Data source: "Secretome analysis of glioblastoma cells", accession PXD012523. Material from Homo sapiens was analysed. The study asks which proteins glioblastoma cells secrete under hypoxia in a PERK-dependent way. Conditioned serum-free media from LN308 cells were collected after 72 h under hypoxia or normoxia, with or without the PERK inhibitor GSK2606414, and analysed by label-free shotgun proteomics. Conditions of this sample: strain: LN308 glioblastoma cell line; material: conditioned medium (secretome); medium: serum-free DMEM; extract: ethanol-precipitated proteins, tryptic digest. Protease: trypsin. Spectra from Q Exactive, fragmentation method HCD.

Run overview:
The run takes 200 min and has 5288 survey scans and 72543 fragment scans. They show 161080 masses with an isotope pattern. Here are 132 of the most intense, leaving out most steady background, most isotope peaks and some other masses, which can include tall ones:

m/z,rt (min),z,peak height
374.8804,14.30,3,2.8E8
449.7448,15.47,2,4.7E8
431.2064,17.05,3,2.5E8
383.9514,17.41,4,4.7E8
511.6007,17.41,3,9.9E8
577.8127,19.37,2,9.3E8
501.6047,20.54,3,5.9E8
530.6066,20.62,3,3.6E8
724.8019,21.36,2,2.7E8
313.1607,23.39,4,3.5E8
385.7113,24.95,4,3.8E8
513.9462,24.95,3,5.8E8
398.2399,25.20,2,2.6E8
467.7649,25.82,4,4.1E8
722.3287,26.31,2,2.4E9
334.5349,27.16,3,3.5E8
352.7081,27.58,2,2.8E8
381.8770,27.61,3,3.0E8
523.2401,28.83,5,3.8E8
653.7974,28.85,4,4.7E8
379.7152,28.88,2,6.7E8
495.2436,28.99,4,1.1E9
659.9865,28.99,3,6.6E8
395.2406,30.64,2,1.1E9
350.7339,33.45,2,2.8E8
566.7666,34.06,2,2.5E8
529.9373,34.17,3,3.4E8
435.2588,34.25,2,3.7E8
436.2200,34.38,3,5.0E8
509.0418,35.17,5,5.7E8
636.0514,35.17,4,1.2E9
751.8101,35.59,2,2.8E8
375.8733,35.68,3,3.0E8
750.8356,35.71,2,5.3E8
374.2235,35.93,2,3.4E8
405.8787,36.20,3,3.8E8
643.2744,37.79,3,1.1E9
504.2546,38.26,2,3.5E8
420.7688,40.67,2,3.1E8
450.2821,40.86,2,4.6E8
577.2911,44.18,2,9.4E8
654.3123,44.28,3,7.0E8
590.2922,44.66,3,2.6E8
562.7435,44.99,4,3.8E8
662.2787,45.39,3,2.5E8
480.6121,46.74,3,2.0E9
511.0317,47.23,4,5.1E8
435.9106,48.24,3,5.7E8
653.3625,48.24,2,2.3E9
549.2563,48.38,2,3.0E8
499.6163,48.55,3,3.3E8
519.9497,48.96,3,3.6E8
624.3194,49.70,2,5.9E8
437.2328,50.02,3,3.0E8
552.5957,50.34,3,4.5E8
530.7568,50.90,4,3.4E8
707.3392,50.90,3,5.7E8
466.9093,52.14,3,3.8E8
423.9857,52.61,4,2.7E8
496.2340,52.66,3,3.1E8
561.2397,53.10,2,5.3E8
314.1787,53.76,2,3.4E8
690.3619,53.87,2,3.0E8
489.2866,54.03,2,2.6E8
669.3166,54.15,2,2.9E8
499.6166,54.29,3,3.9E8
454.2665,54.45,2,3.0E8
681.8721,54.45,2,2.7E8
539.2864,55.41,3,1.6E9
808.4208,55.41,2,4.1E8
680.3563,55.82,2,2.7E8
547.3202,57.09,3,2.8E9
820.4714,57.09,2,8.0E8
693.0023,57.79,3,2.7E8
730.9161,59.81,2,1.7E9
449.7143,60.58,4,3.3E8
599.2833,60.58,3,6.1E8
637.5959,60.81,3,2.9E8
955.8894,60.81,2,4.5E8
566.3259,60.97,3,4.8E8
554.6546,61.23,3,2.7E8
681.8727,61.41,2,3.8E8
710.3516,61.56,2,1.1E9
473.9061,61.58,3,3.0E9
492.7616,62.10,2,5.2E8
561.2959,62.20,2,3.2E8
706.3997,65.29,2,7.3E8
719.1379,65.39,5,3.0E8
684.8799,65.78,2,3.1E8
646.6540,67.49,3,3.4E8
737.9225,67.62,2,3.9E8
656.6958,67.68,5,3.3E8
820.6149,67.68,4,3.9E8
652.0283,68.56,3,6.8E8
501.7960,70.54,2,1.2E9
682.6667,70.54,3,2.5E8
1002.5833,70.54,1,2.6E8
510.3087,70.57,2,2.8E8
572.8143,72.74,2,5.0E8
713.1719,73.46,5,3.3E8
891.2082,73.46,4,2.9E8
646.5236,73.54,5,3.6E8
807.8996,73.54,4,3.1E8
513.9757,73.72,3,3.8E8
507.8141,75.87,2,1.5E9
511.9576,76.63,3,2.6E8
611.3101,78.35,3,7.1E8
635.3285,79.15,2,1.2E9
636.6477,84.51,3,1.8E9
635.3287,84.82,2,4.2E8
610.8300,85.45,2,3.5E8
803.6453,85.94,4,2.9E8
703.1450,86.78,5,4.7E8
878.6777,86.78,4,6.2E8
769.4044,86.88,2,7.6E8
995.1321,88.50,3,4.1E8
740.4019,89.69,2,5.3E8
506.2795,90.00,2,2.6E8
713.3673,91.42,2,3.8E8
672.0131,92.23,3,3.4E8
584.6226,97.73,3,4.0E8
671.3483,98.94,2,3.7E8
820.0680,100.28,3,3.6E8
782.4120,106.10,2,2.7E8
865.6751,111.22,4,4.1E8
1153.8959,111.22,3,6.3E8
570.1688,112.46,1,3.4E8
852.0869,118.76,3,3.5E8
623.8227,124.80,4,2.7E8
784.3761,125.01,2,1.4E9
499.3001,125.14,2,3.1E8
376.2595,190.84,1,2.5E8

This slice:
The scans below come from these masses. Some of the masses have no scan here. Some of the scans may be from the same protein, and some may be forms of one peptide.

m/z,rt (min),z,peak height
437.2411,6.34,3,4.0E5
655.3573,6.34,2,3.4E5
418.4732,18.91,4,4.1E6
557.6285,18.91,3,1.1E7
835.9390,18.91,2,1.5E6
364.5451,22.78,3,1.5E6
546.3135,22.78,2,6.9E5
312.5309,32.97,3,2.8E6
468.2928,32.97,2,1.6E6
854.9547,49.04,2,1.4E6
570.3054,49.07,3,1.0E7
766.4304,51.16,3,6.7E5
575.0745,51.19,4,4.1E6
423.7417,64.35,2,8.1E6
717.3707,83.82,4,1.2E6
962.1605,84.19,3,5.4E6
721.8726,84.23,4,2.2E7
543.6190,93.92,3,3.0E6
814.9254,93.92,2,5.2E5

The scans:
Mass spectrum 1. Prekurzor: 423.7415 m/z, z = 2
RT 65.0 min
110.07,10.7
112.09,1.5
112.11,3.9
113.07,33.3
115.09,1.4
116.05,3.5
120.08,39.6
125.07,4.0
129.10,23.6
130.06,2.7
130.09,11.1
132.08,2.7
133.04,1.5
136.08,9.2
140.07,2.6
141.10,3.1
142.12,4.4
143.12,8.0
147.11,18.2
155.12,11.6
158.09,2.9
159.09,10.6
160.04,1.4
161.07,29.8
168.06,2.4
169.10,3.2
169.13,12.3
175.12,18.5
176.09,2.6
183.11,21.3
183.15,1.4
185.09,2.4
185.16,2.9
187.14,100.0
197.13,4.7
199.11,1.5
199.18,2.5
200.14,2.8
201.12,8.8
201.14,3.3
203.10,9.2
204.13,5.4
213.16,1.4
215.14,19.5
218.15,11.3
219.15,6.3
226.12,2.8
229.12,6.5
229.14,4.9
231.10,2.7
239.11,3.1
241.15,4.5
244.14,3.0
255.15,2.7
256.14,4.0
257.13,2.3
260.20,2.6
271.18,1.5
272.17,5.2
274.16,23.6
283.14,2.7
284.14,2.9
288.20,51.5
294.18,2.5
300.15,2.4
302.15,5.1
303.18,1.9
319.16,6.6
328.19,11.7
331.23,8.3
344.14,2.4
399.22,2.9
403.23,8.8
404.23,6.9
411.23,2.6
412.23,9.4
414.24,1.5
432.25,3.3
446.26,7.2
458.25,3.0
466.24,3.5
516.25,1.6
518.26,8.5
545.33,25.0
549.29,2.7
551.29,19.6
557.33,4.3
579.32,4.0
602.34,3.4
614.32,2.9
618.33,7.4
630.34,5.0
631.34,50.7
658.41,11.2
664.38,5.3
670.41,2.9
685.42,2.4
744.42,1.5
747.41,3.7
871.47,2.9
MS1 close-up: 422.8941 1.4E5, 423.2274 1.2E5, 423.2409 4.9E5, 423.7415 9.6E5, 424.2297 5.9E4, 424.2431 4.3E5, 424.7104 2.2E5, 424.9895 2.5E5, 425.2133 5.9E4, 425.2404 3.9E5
Annotation: y1-H2O (129.10), y1-NH3 (130.09), y1 (147.11), a1 (161.07), y2-H2O (200.14), y2-NH3 (201.12), y2 (218.15), a2 (274.16), b2 (302.15), y3 (331.23), y4 (446.26), b4 (516.25), y5 (545.33), y6 (658.41)
Best hit: (cam)-MLVDLAK, medium; alternatively M(cam)LVDLAK, very low
Positional isomers that this scan does not fully resolve.
Source protein: Glucose-6-phosphate isomerase (GPI, P06744)

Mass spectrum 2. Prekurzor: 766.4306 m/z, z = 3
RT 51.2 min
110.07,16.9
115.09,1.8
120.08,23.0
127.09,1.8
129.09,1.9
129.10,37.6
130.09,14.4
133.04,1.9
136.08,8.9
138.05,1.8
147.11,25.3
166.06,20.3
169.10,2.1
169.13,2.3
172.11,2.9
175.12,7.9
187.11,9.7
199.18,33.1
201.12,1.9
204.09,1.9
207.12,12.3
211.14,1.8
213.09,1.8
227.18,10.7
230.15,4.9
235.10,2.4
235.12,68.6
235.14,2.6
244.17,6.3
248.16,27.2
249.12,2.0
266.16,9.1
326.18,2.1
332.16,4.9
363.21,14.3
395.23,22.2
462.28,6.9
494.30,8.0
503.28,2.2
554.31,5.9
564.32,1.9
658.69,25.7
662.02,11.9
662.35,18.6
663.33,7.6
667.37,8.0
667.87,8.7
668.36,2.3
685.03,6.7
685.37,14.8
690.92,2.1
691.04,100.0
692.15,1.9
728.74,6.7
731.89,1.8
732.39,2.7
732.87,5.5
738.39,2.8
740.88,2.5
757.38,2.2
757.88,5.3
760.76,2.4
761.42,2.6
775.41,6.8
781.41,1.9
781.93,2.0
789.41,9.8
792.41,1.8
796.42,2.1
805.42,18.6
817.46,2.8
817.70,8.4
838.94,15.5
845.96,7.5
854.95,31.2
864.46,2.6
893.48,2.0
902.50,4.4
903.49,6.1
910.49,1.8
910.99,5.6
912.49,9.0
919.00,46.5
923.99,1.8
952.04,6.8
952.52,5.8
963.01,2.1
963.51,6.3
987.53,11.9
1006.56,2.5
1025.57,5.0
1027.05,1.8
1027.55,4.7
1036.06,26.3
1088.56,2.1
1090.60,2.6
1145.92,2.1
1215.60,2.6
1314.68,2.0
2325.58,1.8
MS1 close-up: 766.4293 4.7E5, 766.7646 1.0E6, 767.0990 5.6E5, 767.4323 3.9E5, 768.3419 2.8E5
Annotation: imm(H) (110.07), imm(F) (120.08), y1-H2O (129.10), y1-NH3 (130.09), y1 (147.11), a2 (199.18), b2 (227.18), y2-H2O (230.15), y2 (248.16), internal PHK (363.21), y3 (395.23), internal PHKV (462.28), y4 (494.30), y17+++ (658.69), y12++ (667.37), y12++ M+1 (667.87), y18+++ (691.04), y19+++ (728.74), y13++ (731.89), y13++ M+1 (732.39), internal PHKVFE (738.39), y14-H2O++ (796.42), y14++ (805.42), b15++ (845.96), y15++ (854.95), b16++ (902.50), y16-NH3++ (910.49), y16++ (919.00), b17++ (952.04), y17++ (987.53), y9 (1006.56), b18++ (1025.57), y18-H2O++ (1027.05), y18-NH3++ (1027.55), y18++ (1036.06)
Best hit: LLPHKVFEGNRPTNSIVFTK, high
Source protein: Glucose-6-phosphate isomerase (GPI, P06744)

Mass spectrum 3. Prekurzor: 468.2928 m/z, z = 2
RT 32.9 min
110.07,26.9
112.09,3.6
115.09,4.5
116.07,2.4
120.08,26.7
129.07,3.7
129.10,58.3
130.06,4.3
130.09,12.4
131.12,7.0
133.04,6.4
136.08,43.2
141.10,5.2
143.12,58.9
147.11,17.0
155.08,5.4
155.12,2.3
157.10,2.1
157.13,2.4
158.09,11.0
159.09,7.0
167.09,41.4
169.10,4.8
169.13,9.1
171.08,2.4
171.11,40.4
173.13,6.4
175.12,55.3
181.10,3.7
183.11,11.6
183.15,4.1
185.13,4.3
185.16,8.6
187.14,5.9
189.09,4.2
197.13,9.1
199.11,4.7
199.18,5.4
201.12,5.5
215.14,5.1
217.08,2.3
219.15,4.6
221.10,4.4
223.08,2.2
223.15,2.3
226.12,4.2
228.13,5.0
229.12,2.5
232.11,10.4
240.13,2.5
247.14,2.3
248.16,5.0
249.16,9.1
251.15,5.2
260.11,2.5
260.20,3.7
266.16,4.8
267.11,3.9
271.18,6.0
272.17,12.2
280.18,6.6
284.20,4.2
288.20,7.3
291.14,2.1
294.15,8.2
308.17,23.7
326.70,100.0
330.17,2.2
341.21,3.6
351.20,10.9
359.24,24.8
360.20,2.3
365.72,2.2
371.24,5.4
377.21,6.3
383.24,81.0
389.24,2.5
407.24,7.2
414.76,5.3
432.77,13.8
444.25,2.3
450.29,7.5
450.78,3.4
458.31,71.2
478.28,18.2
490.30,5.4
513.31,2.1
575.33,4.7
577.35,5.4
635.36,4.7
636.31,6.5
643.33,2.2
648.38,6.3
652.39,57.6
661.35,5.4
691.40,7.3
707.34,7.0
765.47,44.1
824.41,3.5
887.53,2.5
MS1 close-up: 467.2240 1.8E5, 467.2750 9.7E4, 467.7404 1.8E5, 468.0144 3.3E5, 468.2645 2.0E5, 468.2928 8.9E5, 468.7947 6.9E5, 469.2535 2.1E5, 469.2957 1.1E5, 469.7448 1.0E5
Annotation: imm(H) (110.07), imm(R-NH3) (112.09), a2 (143.12), internal AL-CO (157.13), y1-NH3 (158.09), b2 (171.11), y1 (175.12), internal AL (185.13), internal H(cam)V-CO (266.16), y2-NH3 (271.18), internal LH(cam)-CO (280.18), b3 (284.20), y2 (288.20), internal H(cam)V (294.15), internal LH(cam) (308.17), y5++ (326.70), y3 (359.24), y6++ (383.24), internal VLH(cam) (407.24), y7++ (432.77), y4 (458.31), b4 (478.28), b5 (577.35), y5-NH3 (635.36), b6 (648.38), y5 (652.39), y6 (765.47)
Best hit: AVLH(cam)VALR, fairly high
Source protein: Glucose-6-phosphate isomerase (GPI, P06744)

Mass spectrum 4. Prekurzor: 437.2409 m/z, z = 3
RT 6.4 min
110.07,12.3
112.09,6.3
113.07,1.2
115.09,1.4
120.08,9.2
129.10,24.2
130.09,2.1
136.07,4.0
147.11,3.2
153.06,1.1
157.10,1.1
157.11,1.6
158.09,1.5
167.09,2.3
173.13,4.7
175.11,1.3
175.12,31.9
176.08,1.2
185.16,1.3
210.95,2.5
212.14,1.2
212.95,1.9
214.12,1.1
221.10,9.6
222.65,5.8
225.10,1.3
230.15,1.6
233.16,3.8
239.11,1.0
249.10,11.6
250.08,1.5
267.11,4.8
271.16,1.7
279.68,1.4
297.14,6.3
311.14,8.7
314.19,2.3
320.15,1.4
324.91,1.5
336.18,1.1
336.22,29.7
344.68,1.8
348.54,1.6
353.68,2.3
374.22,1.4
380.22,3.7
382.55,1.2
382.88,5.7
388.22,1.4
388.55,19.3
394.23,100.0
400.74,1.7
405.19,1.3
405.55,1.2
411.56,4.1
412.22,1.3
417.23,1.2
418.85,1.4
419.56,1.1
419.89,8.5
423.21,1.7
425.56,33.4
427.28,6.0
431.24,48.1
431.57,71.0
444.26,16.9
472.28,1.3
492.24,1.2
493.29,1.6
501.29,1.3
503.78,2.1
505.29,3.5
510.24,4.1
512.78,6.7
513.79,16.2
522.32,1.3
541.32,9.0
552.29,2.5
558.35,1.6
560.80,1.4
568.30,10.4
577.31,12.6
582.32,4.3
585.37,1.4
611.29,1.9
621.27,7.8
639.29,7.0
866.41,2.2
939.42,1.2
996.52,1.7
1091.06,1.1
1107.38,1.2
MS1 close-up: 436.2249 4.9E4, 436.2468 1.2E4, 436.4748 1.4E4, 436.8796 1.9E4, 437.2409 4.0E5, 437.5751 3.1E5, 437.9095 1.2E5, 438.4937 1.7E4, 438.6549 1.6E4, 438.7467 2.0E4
Annotation: imm(H) (110.07), imm(R-NH3) (112.09), y1-H2O (157.11), y1-NH3 (158.09), y1 (175.12), y3++ (222.65), a2 (239.11), b2-H2O (249.10), b2 (267.11), y4-NH3++ (271.16), y4++ (279.68), b5-H2O++ (311.14), y2-NH3 (314.19), b5++ (320.15), y5++ (336.22), y8+++ (348.54), y9+++ (394.23), y6++ (400.74), b3-H2O (405.19), b3 (423.21), y3-NH3 (427.28), prec-H2O+++ (431.24), prec-NH3+++ (431.57), y7++ (444.26), b4-H2O (492.24), b4 (510.24), y8-NH3++ (513.79), y8++ (522.32), y4-NH3 (541.32), y4 (558.35), b9++ (568.30), y9-NH3++ (582.32), a5 (611.29), b5-H2O (621.27), b5 (639.29), b7 (866.41)
Best hit: EHRSELNLRR, high
Source protein: Glucose-6-phosphate isomerase (GPI, P06744)

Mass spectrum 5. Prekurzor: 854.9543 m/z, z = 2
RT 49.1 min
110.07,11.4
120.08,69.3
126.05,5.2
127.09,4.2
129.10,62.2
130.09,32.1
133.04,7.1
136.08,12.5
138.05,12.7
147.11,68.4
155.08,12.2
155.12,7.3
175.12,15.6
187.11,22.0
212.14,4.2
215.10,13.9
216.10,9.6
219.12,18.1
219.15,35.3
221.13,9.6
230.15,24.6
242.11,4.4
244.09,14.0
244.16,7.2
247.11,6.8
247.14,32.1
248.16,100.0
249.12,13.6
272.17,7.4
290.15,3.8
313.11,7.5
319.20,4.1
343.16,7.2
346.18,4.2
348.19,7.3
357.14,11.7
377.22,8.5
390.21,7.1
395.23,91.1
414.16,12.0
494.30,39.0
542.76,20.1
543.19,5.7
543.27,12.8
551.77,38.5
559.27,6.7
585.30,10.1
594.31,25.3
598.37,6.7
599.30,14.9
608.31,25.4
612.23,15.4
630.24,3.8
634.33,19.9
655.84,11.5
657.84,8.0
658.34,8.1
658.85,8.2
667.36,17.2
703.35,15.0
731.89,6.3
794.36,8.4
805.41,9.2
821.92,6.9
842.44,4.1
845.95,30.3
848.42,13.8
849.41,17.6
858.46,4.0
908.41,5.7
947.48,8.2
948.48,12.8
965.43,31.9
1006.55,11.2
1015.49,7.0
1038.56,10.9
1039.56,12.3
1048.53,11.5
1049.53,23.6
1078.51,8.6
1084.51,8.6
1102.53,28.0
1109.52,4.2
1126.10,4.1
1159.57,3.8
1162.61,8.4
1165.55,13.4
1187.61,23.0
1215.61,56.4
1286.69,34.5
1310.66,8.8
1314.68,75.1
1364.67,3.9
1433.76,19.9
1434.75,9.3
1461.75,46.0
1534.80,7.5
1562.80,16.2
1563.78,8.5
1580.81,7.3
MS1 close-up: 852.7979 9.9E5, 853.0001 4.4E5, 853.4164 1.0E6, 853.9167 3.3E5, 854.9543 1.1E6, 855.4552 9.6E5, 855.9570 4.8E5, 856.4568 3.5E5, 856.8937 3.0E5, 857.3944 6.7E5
Against scan 2, the neutral mass is about 588.38 Da lighter. The peaks in common include scan 2's y1, y2, y3, y4, y9, y12++, y13++ and y14++. Shifted by that mass, divided by the ion's charge: scan 2's b15++ to 551.77 (b10++ here), b16++ to 608.31 (b11++ here), b17++ to 657.84 (b12++ here).
Annotation: imm(F) (120.08), y1-H2O (129.10), y1-NH3 (130.09), y1 (147.11), internal TN (216.10), a2 (219.15), internal FT-CO (221.13), y2-H2O (230.15), b2 (247.14), y2 (248.16), internal FT (249.12), a3 (348.19), y3-H2O (377.22), y3 (395.23), y4 (494.30), b10-H2O++ (542.76), b10++ (551.77), b11-H2O++ (599.30), b11++ (608.31), b12++ (657.84), b12++ M+1 (658.34), y12-NH3++ (658.85), y12++ (667.36), b6 (703.35), y13++ (731.89), y14++ (805.41), prec-H2O++ (845.95), y9 (1006.55), b9 (1015.49), b10-H2O (1084.51), b10 (1102.53), a11 (1187.61), b11 (1215.61), a12 (1286.69), b12 (1314.68), a13 (1433.76), b13 (1461.75), a14 (1534.80), b14 (1562.80)
Best hit: VFEGNRPTNSIVFTK, high
Source protein: Glucose-6-phosphate isomerase (GPI, P06744)

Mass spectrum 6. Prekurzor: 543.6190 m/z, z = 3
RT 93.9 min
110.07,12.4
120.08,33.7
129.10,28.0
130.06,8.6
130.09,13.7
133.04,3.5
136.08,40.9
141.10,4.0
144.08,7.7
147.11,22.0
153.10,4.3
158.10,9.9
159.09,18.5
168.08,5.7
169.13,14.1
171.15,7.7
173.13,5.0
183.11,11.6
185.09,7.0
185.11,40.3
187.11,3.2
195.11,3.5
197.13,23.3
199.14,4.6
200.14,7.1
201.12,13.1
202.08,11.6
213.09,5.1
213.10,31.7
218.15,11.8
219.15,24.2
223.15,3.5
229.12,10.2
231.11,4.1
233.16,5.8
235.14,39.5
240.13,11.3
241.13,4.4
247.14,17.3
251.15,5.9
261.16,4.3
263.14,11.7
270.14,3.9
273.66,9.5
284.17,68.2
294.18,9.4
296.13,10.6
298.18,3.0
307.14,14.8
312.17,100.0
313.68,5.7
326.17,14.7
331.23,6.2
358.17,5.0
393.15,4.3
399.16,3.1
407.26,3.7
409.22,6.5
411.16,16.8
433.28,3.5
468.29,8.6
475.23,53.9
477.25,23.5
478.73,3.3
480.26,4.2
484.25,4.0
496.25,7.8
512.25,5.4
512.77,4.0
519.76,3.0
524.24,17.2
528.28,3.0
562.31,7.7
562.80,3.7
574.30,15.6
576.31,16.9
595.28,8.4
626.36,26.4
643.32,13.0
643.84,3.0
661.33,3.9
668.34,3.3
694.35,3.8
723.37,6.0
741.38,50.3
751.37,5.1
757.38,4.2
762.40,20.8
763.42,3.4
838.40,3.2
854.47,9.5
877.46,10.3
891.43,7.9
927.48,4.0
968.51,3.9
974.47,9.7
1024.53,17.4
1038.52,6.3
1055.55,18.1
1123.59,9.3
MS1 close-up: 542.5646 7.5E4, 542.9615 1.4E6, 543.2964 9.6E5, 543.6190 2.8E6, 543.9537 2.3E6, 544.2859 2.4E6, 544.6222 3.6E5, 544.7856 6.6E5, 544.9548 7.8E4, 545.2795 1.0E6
Annotation: imm(H) (110.07), y1-H2O (129.10), y1-NH3 (130.09), imm(Y) (136.08), y1 (147.11), imm(W) (159.09), internal VS (187.11), y2-H2O (200.14), y2-NH3 (201.12), internal SN (202.08), y2 (218.15), internal HI-CO (223.15), internal ID (229.12), internal YV-CO (235.14), internal HI (251.15), internal YV (263.14), a2 (284.17), internal GTH (296.13), b2 (312.17), y6++ (313.68), y3 (331.23), internal GTHI (409.22), internal DGTH (411.16), y4 (468.29), b3 (475.23), y10-NH3++ (519.76), y10++ (528.28), b4 (574.30), y6 (626.36), b5-H2O (643.32), b5 (661.33), y7-H2O (723.37), y7 (741.38), y8 (854.47), y9 (968.51), y10-NH3 (1038.52), y10 (1055.55)
Best hit: (+26)-VWYVSNIDGTHIAK, fairly high
Source protein: Glucose-6-phosphate isomerase (GPI, P06744)

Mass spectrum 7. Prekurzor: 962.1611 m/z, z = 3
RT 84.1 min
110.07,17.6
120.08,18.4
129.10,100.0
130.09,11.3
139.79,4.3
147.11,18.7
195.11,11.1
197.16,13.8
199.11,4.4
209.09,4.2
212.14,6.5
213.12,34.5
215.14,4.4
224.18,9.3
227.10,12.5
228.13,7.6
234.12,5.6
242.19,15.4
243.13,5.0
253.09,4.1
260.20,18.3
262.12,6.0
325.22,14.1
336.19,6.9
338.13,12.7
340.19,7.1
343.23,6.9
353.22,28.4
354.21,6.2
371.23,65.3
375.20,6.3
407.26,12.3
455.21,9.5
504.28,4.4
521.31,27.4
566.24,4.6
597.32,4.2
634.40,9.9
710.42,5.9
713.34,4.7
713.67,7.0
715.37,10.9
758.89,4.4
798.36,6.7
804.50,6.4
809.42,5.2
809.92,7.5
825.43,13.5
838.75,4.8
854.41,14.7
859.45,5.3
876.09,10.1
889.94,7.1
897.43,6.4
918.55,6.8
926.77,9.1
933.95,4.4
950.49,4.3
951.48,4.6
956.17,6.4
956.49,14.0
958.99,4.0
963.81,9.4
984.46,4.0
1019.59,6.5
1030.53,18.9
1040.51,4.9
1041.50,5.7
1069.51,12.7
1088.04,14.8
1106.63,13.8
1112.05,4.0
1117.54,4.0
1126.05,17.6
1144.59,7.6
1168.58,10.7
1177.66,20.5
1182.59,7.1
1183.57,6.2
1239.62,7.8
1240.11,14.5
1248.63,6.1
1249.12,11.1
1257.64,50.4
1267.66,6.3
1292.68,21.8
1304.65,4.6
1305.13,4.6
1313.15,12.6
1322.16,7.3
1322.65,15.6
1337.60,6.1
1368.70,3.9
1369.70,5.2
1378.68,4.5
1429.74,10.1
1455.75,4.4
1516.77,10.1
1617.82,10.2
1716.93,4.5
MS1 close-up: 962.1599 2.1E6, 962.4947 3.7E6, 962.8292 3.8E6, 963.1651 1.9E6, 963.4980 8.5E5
Annotation: imm(H) (110.07), imm(F) (120.08), y1-H2O (129.10), y1-NH3 (130.09), y1 (147.11), internal EP-CO (199.11), internal EP-H2O (209.09), internal IE-CO (215.14), b2-H2O (224.18), internal EP (227.10), internal QV (228.13), internal NF-CO (234.12), b2 (242.19), internal IE (243.13), internal HD (253.09), y2 (260.20), internal NF (262.12), internal IEP (340.19), a3 (343.23), b3-H2O (353.22), b3-NH3 (354.21), b3 (371.23), internal INF (375.20), y3 (407.26), internal PELD (455.21), y4-NH3 (504.28), y4 (521.31), b5 (597.32), y5 (634.40), b6 (710.42), y13++ (715.37), y14++ (758.89), y7 (804.50), y15++ (809.42), y15++ M+1 (809.92), b7 (825.43), y24+++ (838.75), b16++ (854.41), b17++ (889.94), y8 (918.55), b9-H2O (951.48), prec-H2O+++ (956.17), prec-NH3+++ (956.49), y9 (1019.59), y20++ (1030.53), b10 (1040.51), b21++ (1069.51), y21++ (1088.04), y10 (1106.63), b22-NH3++ (1117.54), b22++ (1126.05), y22++ (1144.59), b11 (1168.58), y11 (1177.66), b23++ (1182.59), b24++ (1239.62), y24-H2O++ (1248.63), y24-NH3++ (1249.12), y24++ (1257.64), b12 (1267.66), y12 (1292.68), b25-NH3++ (1304.65), b25++ (1313.15), y25++ (1322.16), y25++ M+1 (1322.65), b13 (1368.70), b26++ (1369.70), y26++ (1378.68), y13 (1429.74), b14 (1455.75), y14 (1516.77), y15 (1617.82)
Best hit: KIEPELDGSAQVTSHDASTNGLINFIK, high
Source protein: Glucose-6-phosphate isomerase (GPI, P06744)

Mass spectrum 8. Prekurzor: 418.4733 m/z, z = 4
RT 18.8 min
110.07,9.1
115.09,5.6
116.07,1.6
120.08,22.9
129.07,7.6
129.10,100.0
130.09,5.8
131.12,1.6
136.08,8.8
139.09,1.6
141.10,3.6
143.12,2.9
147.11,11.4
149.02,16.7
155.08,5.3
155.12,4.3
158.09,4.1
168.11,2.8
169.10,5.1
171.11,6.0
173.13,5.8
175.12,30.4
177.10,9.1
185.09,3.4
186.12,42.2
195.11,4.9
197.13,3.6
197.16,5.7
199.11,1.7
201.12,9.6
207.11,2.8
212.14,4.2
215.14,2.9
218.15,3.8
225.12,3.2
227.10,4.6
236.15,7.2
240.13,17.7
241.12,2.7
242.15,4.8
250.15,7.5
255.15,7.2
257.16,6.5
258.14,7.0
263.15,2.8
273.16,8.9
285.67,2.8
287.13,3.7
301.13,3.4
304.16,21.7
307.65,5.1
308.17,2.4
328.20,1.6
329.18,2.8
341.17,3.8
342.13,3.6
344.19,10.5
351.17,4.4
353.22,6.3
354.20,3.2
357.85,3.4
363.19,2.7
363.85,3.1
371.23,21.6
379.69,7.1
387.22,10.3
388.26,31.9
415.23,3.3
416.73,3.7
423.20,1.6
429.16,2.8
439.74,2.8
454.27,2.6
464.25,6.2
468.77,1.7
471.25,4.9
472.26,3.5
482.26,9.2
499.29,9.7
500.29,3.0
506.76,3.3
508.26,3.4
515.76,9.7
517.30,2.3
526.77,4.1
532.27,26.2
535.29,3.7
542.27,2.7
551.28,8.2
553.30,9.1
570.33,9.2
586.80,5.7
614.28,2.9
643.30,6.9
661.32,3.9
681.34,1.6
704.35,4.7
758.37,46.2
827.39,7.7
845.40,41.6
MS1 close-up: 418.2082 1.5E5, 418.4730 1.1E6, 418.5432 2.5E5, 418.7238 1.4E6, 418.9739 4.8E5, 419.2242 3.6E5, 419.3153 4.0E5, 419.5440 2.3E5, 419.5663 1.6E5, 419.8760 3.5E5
Annotation: y1-NH3 (158.09), y1 (175.12), b2-H2O (240.13), b2-NH3 (241.12), b4++ (250.15), internal GKS-H2O (255.15), internal AGK (257.16), b2 (258.14), internal GKS (273.16), b5++ (285.67), y2-NH3 (287.13), y2 (304.16), internal AAGK (328.20), internal PED (342.13), internal AGKS (344.19), b3-H2O (353.22), b3-NH3 (354.20), b3 (371.23), y6++ (379.69), y7++ (423.20), internal SPED (429.16), b4-NH3 (482.26), b4 (499.29), y9-H2O++ (506.76), y9++ (515.76), y4 (532.27), y10-H2O++ (542.27), y10++ (551.28), b5-NH3 (553.30), b5 (570.33), y11++ (586.80), y5-H2O (643.30), y5 (661.32), y6 (758.37), y7-H2O (827.39), y7 (845.40)
Best hit: KELQAAGKSPEDLER, high
Source protein: Glucose-6-phosphate isomerase (GPI, P06744)

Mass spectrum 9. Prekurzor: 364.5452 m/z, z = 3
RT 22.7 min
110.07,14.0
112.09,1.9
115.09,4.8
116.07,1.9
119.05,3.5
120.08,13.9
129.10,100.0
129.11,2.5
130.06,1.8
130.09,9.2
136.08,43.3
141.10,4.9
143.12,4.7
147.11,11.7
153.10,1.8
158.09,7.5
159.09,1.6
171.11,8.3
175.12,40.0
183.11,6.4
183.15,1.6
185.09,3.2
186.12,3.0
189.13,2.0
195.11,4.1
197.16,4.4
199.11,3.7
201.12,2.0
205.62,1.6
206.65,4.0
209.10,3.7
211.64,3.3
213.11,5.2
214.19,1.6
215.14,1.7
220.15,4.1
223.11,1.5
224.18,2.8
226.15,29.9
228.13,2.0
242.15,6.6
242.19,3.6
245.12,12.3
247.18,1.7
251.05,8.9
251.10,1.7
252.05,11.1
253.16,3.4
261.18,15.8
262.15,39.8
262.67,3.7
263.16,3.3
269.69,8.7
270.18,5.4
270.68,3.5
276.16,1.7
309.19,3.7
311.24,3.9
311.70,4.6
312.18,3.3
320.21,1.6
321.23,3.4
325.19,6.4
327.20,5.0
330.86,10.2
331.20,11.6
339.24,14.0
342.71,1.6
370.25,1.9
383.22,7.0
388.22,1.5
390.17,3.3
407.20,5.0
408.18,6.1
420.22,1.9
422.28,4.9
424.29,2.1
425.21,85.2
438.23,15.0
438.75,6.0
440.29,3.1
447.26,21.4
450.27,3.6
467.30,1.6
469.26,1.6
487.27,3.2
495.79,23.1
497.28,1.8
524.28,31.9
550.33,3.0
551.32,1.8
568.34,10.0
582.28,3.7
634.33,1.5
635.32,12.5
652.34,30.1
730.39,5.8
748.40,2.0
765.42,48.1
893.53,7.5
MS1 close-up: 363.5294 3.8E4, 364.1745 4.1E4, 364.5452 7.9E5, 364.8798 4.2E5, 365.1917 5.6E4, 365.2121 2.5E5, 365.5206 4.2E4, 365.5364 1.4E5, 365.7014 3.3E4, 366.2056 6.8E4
Annotation: imm(R-NH3) (112.09), imm(Y) (136.08), y1-NH3 (158.09), a2 (171.11), y1 (175.12), b2 (199.11), b4-H2O++ (211.64), y3++ (213.11), internal KI-CO (214.19), internal YS-CO (223.11), internal PK (226.15), internal QV (228.13), internal IQ (242.15), internal KI (242.19), y2-NH3 (245.12), internal YS (251.10), y2 (262.15), b5-NH3++ (276.16), b3-H2O (309.19), b3 (327.20), y8+++ (330.86), y8+++ M+1 (331.20), internal PKI (339.24), internal KIQ (370.25), y6++ (383.22), y3-H2O (407.20), b4-H2O (422.28), y3 (425.21), y7-NH3++ (438.75), b4 (440.29), y7++ (447.26), internal PKIQ (467.30), y8-NH3++ (487.27), y8++ (495.79), y4 (524.28), b5-H2O (550.33), b5-NH3 (551.32), b5 (568.34), y5-H2O (634.33), y5-NH3 (635.32), y5 (652.34), y6-NH3 (748.40), y6 (765.42), y7 (893.53)
Best hit: TPKIQVYSR, high
Source protein: Beta-2-microglobulin (B2M, P61769)

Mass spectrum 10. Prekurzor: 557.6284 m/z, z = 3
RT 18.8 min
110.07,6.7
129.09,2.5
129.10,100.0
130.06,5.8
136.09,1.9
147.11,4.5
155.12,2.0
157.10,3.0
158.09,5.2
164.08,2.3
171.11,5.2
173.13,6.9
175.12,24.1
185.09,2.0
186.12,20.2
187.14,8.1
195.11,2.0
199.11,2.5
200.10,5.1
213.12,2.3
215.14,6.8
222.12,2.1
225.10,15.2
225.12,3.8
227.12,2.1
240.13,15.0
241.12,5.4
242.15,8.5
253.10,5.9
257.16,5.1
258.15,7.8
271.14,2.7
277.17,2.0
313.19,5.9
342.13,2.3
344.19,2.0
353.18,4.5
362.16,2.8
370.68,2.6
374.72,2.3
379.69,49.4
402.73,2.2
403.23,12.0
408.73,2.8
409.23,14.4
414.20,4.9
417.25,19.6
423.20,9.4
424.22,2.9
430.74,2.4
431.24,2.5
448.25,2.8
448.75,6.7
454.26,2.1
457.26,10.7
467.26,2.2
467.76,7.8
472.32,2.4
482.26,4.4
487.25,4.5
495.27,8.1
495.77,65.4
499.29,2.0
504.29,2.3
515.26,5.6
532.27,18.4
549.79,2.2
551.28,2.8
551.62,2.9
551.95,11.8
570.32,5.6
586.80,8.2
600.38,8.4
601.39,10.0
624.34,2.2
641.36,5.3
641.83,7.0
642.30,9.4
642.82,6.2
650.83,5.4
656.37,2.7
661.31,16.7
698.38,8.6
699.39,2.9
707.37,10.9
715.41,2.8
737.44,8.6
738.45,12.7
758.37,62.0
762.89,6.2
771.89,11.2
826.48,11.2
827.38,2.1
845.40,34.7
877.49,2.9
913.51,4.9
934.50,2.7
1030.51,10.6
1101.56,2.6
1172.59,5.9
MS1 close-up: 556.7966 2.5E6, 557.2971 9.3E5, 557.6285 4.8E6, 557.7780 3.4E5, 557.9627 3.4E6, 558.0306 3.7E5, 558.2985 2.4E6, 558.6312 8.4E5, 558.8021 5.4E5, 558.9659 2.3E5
The same neutral mass as scan 8, at another charge and at about the same time. The peaks in common include that scan's y4, y5, y6, y6++, y7, y7++, y10++ and y11++.
Annotation: internal SP-CO (157.10), y1-NH3 (158.09), y1 (175.12), internal SP (185.09), internal GK (186.12), internal QA (200.10), b2-H2O (240.13), b2-NH3 (241.12), internal LQ (242.15), internal AGK (257.16), b2 (258.15), internal QAA (271.14), internal LQA (313.19), internal PED (342.13), internal AGKS (344.19), y6-H2O++ (370.68), y6++ (379.69), y7-H2O++ (414.20), y3 (417.25), y7++ (423.20), b9-H2O++ (448.25), b9-NH3++ (448.75), b9++ (457.26), b4-NH3 (482.26), y8++ (487.25), b4 (499.29), y4 (532.27), y10++ (551.28), prec-H2O+++ (551.62), prec-NH3+++ (551.95), b5 (570.32), y11++ (586.80), b6-NH3 (624.34), b6 (641.36), y12-H2O++ (641.83), y12-NH3++ (642.30), y12++ (650.83), y5 (661.31), b7 (698.38), y13++ (707.37), y6 (758.37), y14-H2O++ (762.89), y14++ (771.89), b8 (826.48), y7-H2O (827.38), y7 (845.40), b9 (913.51), y9 (1030.51), y10 (1101.56), y11 (1172.59)
Best hit: KELQAAGKSPEDLER, high
Source protein: Glucose-6-phosphate isomerase (GPI, P06744)

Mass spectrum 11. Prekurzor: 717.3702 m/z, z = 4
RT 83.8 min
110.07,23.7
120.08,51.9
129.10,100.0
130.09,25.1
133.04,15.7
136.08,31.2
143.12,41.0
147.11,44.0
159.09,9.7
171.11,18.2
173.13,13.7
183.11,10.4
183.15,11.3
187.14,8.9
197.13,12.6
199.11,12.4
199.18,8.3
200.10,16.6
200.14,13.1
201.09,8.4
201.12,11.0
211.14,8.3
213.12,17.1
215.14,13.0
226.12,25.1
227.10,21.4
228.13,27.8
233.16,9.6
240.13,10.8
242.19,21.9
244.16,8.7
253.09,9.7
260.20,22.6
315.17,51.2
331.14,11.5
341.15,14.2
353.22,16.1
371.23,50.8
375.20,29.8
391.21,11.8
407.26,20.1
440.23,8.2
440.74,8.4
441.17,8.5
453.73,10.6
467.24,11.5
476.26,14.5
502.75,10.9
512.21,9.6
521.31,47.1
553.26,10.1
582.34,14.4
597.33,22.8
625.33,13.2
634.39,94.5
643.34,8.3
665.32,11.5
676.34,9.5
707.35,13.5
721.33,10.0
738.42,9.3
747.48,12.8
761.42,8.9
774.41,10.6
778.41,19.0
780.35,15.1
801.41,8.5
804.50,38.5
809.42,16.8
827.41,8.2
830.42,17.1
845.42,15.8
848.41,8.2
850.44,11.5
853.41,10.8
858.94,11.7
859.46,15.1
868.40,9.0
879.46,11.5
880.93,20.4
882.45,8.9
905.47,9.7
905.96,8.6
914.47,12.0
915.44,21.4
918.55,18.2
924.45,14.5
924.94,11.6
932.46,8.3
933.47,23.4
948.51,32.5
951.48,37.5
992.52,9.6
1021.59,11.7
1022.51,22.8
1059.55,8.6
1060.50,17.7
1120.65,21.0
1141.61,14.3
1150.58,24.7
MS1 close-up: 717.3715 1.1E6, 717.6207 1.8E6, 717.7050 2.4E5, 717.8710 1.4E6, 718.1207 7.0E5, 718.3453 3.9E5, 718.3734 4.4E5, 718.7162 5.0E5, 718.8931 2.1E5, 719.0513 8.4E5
Against scan 7, the neutral mass is about 18.01 Da lighter. The peaks in common include scan 7's y1, y2, y3, y4, y5, y7, y8 and y15++. Moved by the same mass, divided by the ion's charge: that scan's b10 to 1022.51, b11 to 1150.58, b17++ to 880.93, b21++ to 1060.50.
Annotation: imm(H) (110.07), imm(F) (120.08), y1-H2O (129.10), y1-NH3 (130.09), internal GL-CO (143.12), y1 (147.11), internal GL (171.11), internal VT-CO (173.13), internal VT-H2O (183.11), internal EP-CO (199.11), internal AQ (200.10), internal QV-CO (200.14), internal VT (201.12), internal EP (227.10), internal QV (228.13), b2 (242.19), internal HD (253.09), y2 (260.20), b3-H2O (353.22), b3 (371.23), internal INF (375.20), y3 (407.26), internal TSHD (441.17), b9-H2O++ (467.24), b10-H2O++ (502.75), y4 (521.31), b5 (597.33), b12++ (625.33), y5 (634.39), y6 (747.48), y7 (804.50), y15++ (809.42), y16-NH3++ (850.44), y16++ (858.94), b17++ (880.93), y17-NH3++ (914.47), b18-H2O++ (915.44), y8 (918.55), b18++ (924.45), b9-H2O (933.47), b9 (951.48), b10 (1022.51), b21++ (1060.50), b11 (1150.58)
Best hit: KIEPELD(-h2o)GSAQVTSHDASTNGLINFIK, medium; alternatively KIEPELDGS(-h2o)AQVTSHDASTNGLINFIK, very low
Positional isomers that this scan does not fully resolve.
Source protein: Glucose-6-phosphate isomerase (GPI, P06744)

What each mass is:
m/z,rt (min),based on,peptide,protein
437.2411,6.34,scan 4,EHRSELNLRR,GPI
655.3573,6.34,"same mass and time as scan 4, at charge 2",EHRSELNLRR,GPI
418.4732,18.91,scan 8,KELQAAGKSPEDLER,GPI
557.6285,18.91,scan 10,KELQAAGKSPEDLER,GPI
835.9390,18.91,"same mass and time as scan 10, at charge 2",KELQAAGKSPEDLER,GPI
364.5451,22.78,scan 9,TPKIQVYSR,B2M
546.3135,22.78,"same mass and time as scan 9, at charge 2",TPKIQVYSR,B2M
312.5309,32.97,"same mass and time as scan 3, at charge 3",AVLH(cam)VALR,GPI
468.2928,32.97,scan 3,AVLH(cam)VALR,GPI
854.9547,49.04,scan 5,VFEGNRPTNSIVFTK,GPI
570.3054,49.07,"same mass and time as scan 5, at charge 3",VFEGNRPTNSIVFTK,GPI
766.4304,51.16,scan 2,LLPHKVFEGNRPTNSIVFTK,GPI
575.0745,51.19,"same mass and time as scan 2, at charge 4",LLPHKVFEGNRPTNSIVFTK,GPI
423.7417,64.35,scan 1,(cam)-MLVDLAK (site uncertain),GPI
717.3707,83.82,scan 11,KIEPELD(-h2o)GSAQVTSHDASTNGLINFIK (site uncertain),GPI
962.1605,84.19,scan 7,KIEPELDGSAQVTSHDASTNGLINFIK,GPI
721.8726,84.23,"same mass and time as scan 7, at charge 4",KIEPELDGSAQVTSHDASTNGLINFIK,GPI
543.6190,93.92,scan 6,(+26)-VWYVSNIDGTHIAK,GPI
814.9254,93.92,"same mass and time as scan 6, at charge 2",(+26)-VWYVSNIDGTHIAK,GPI

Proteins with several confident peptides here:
- Scans 1, 2, 3, 4, 5, 6, 7, 8, 10 and 11: 8 peptides of Glucose-6-phosphate isomerase (GPI, P06744). These scans cover residues 19-28, 67-73, 97-104, 181-194, 447-481 and 524-550 of its 558 residues.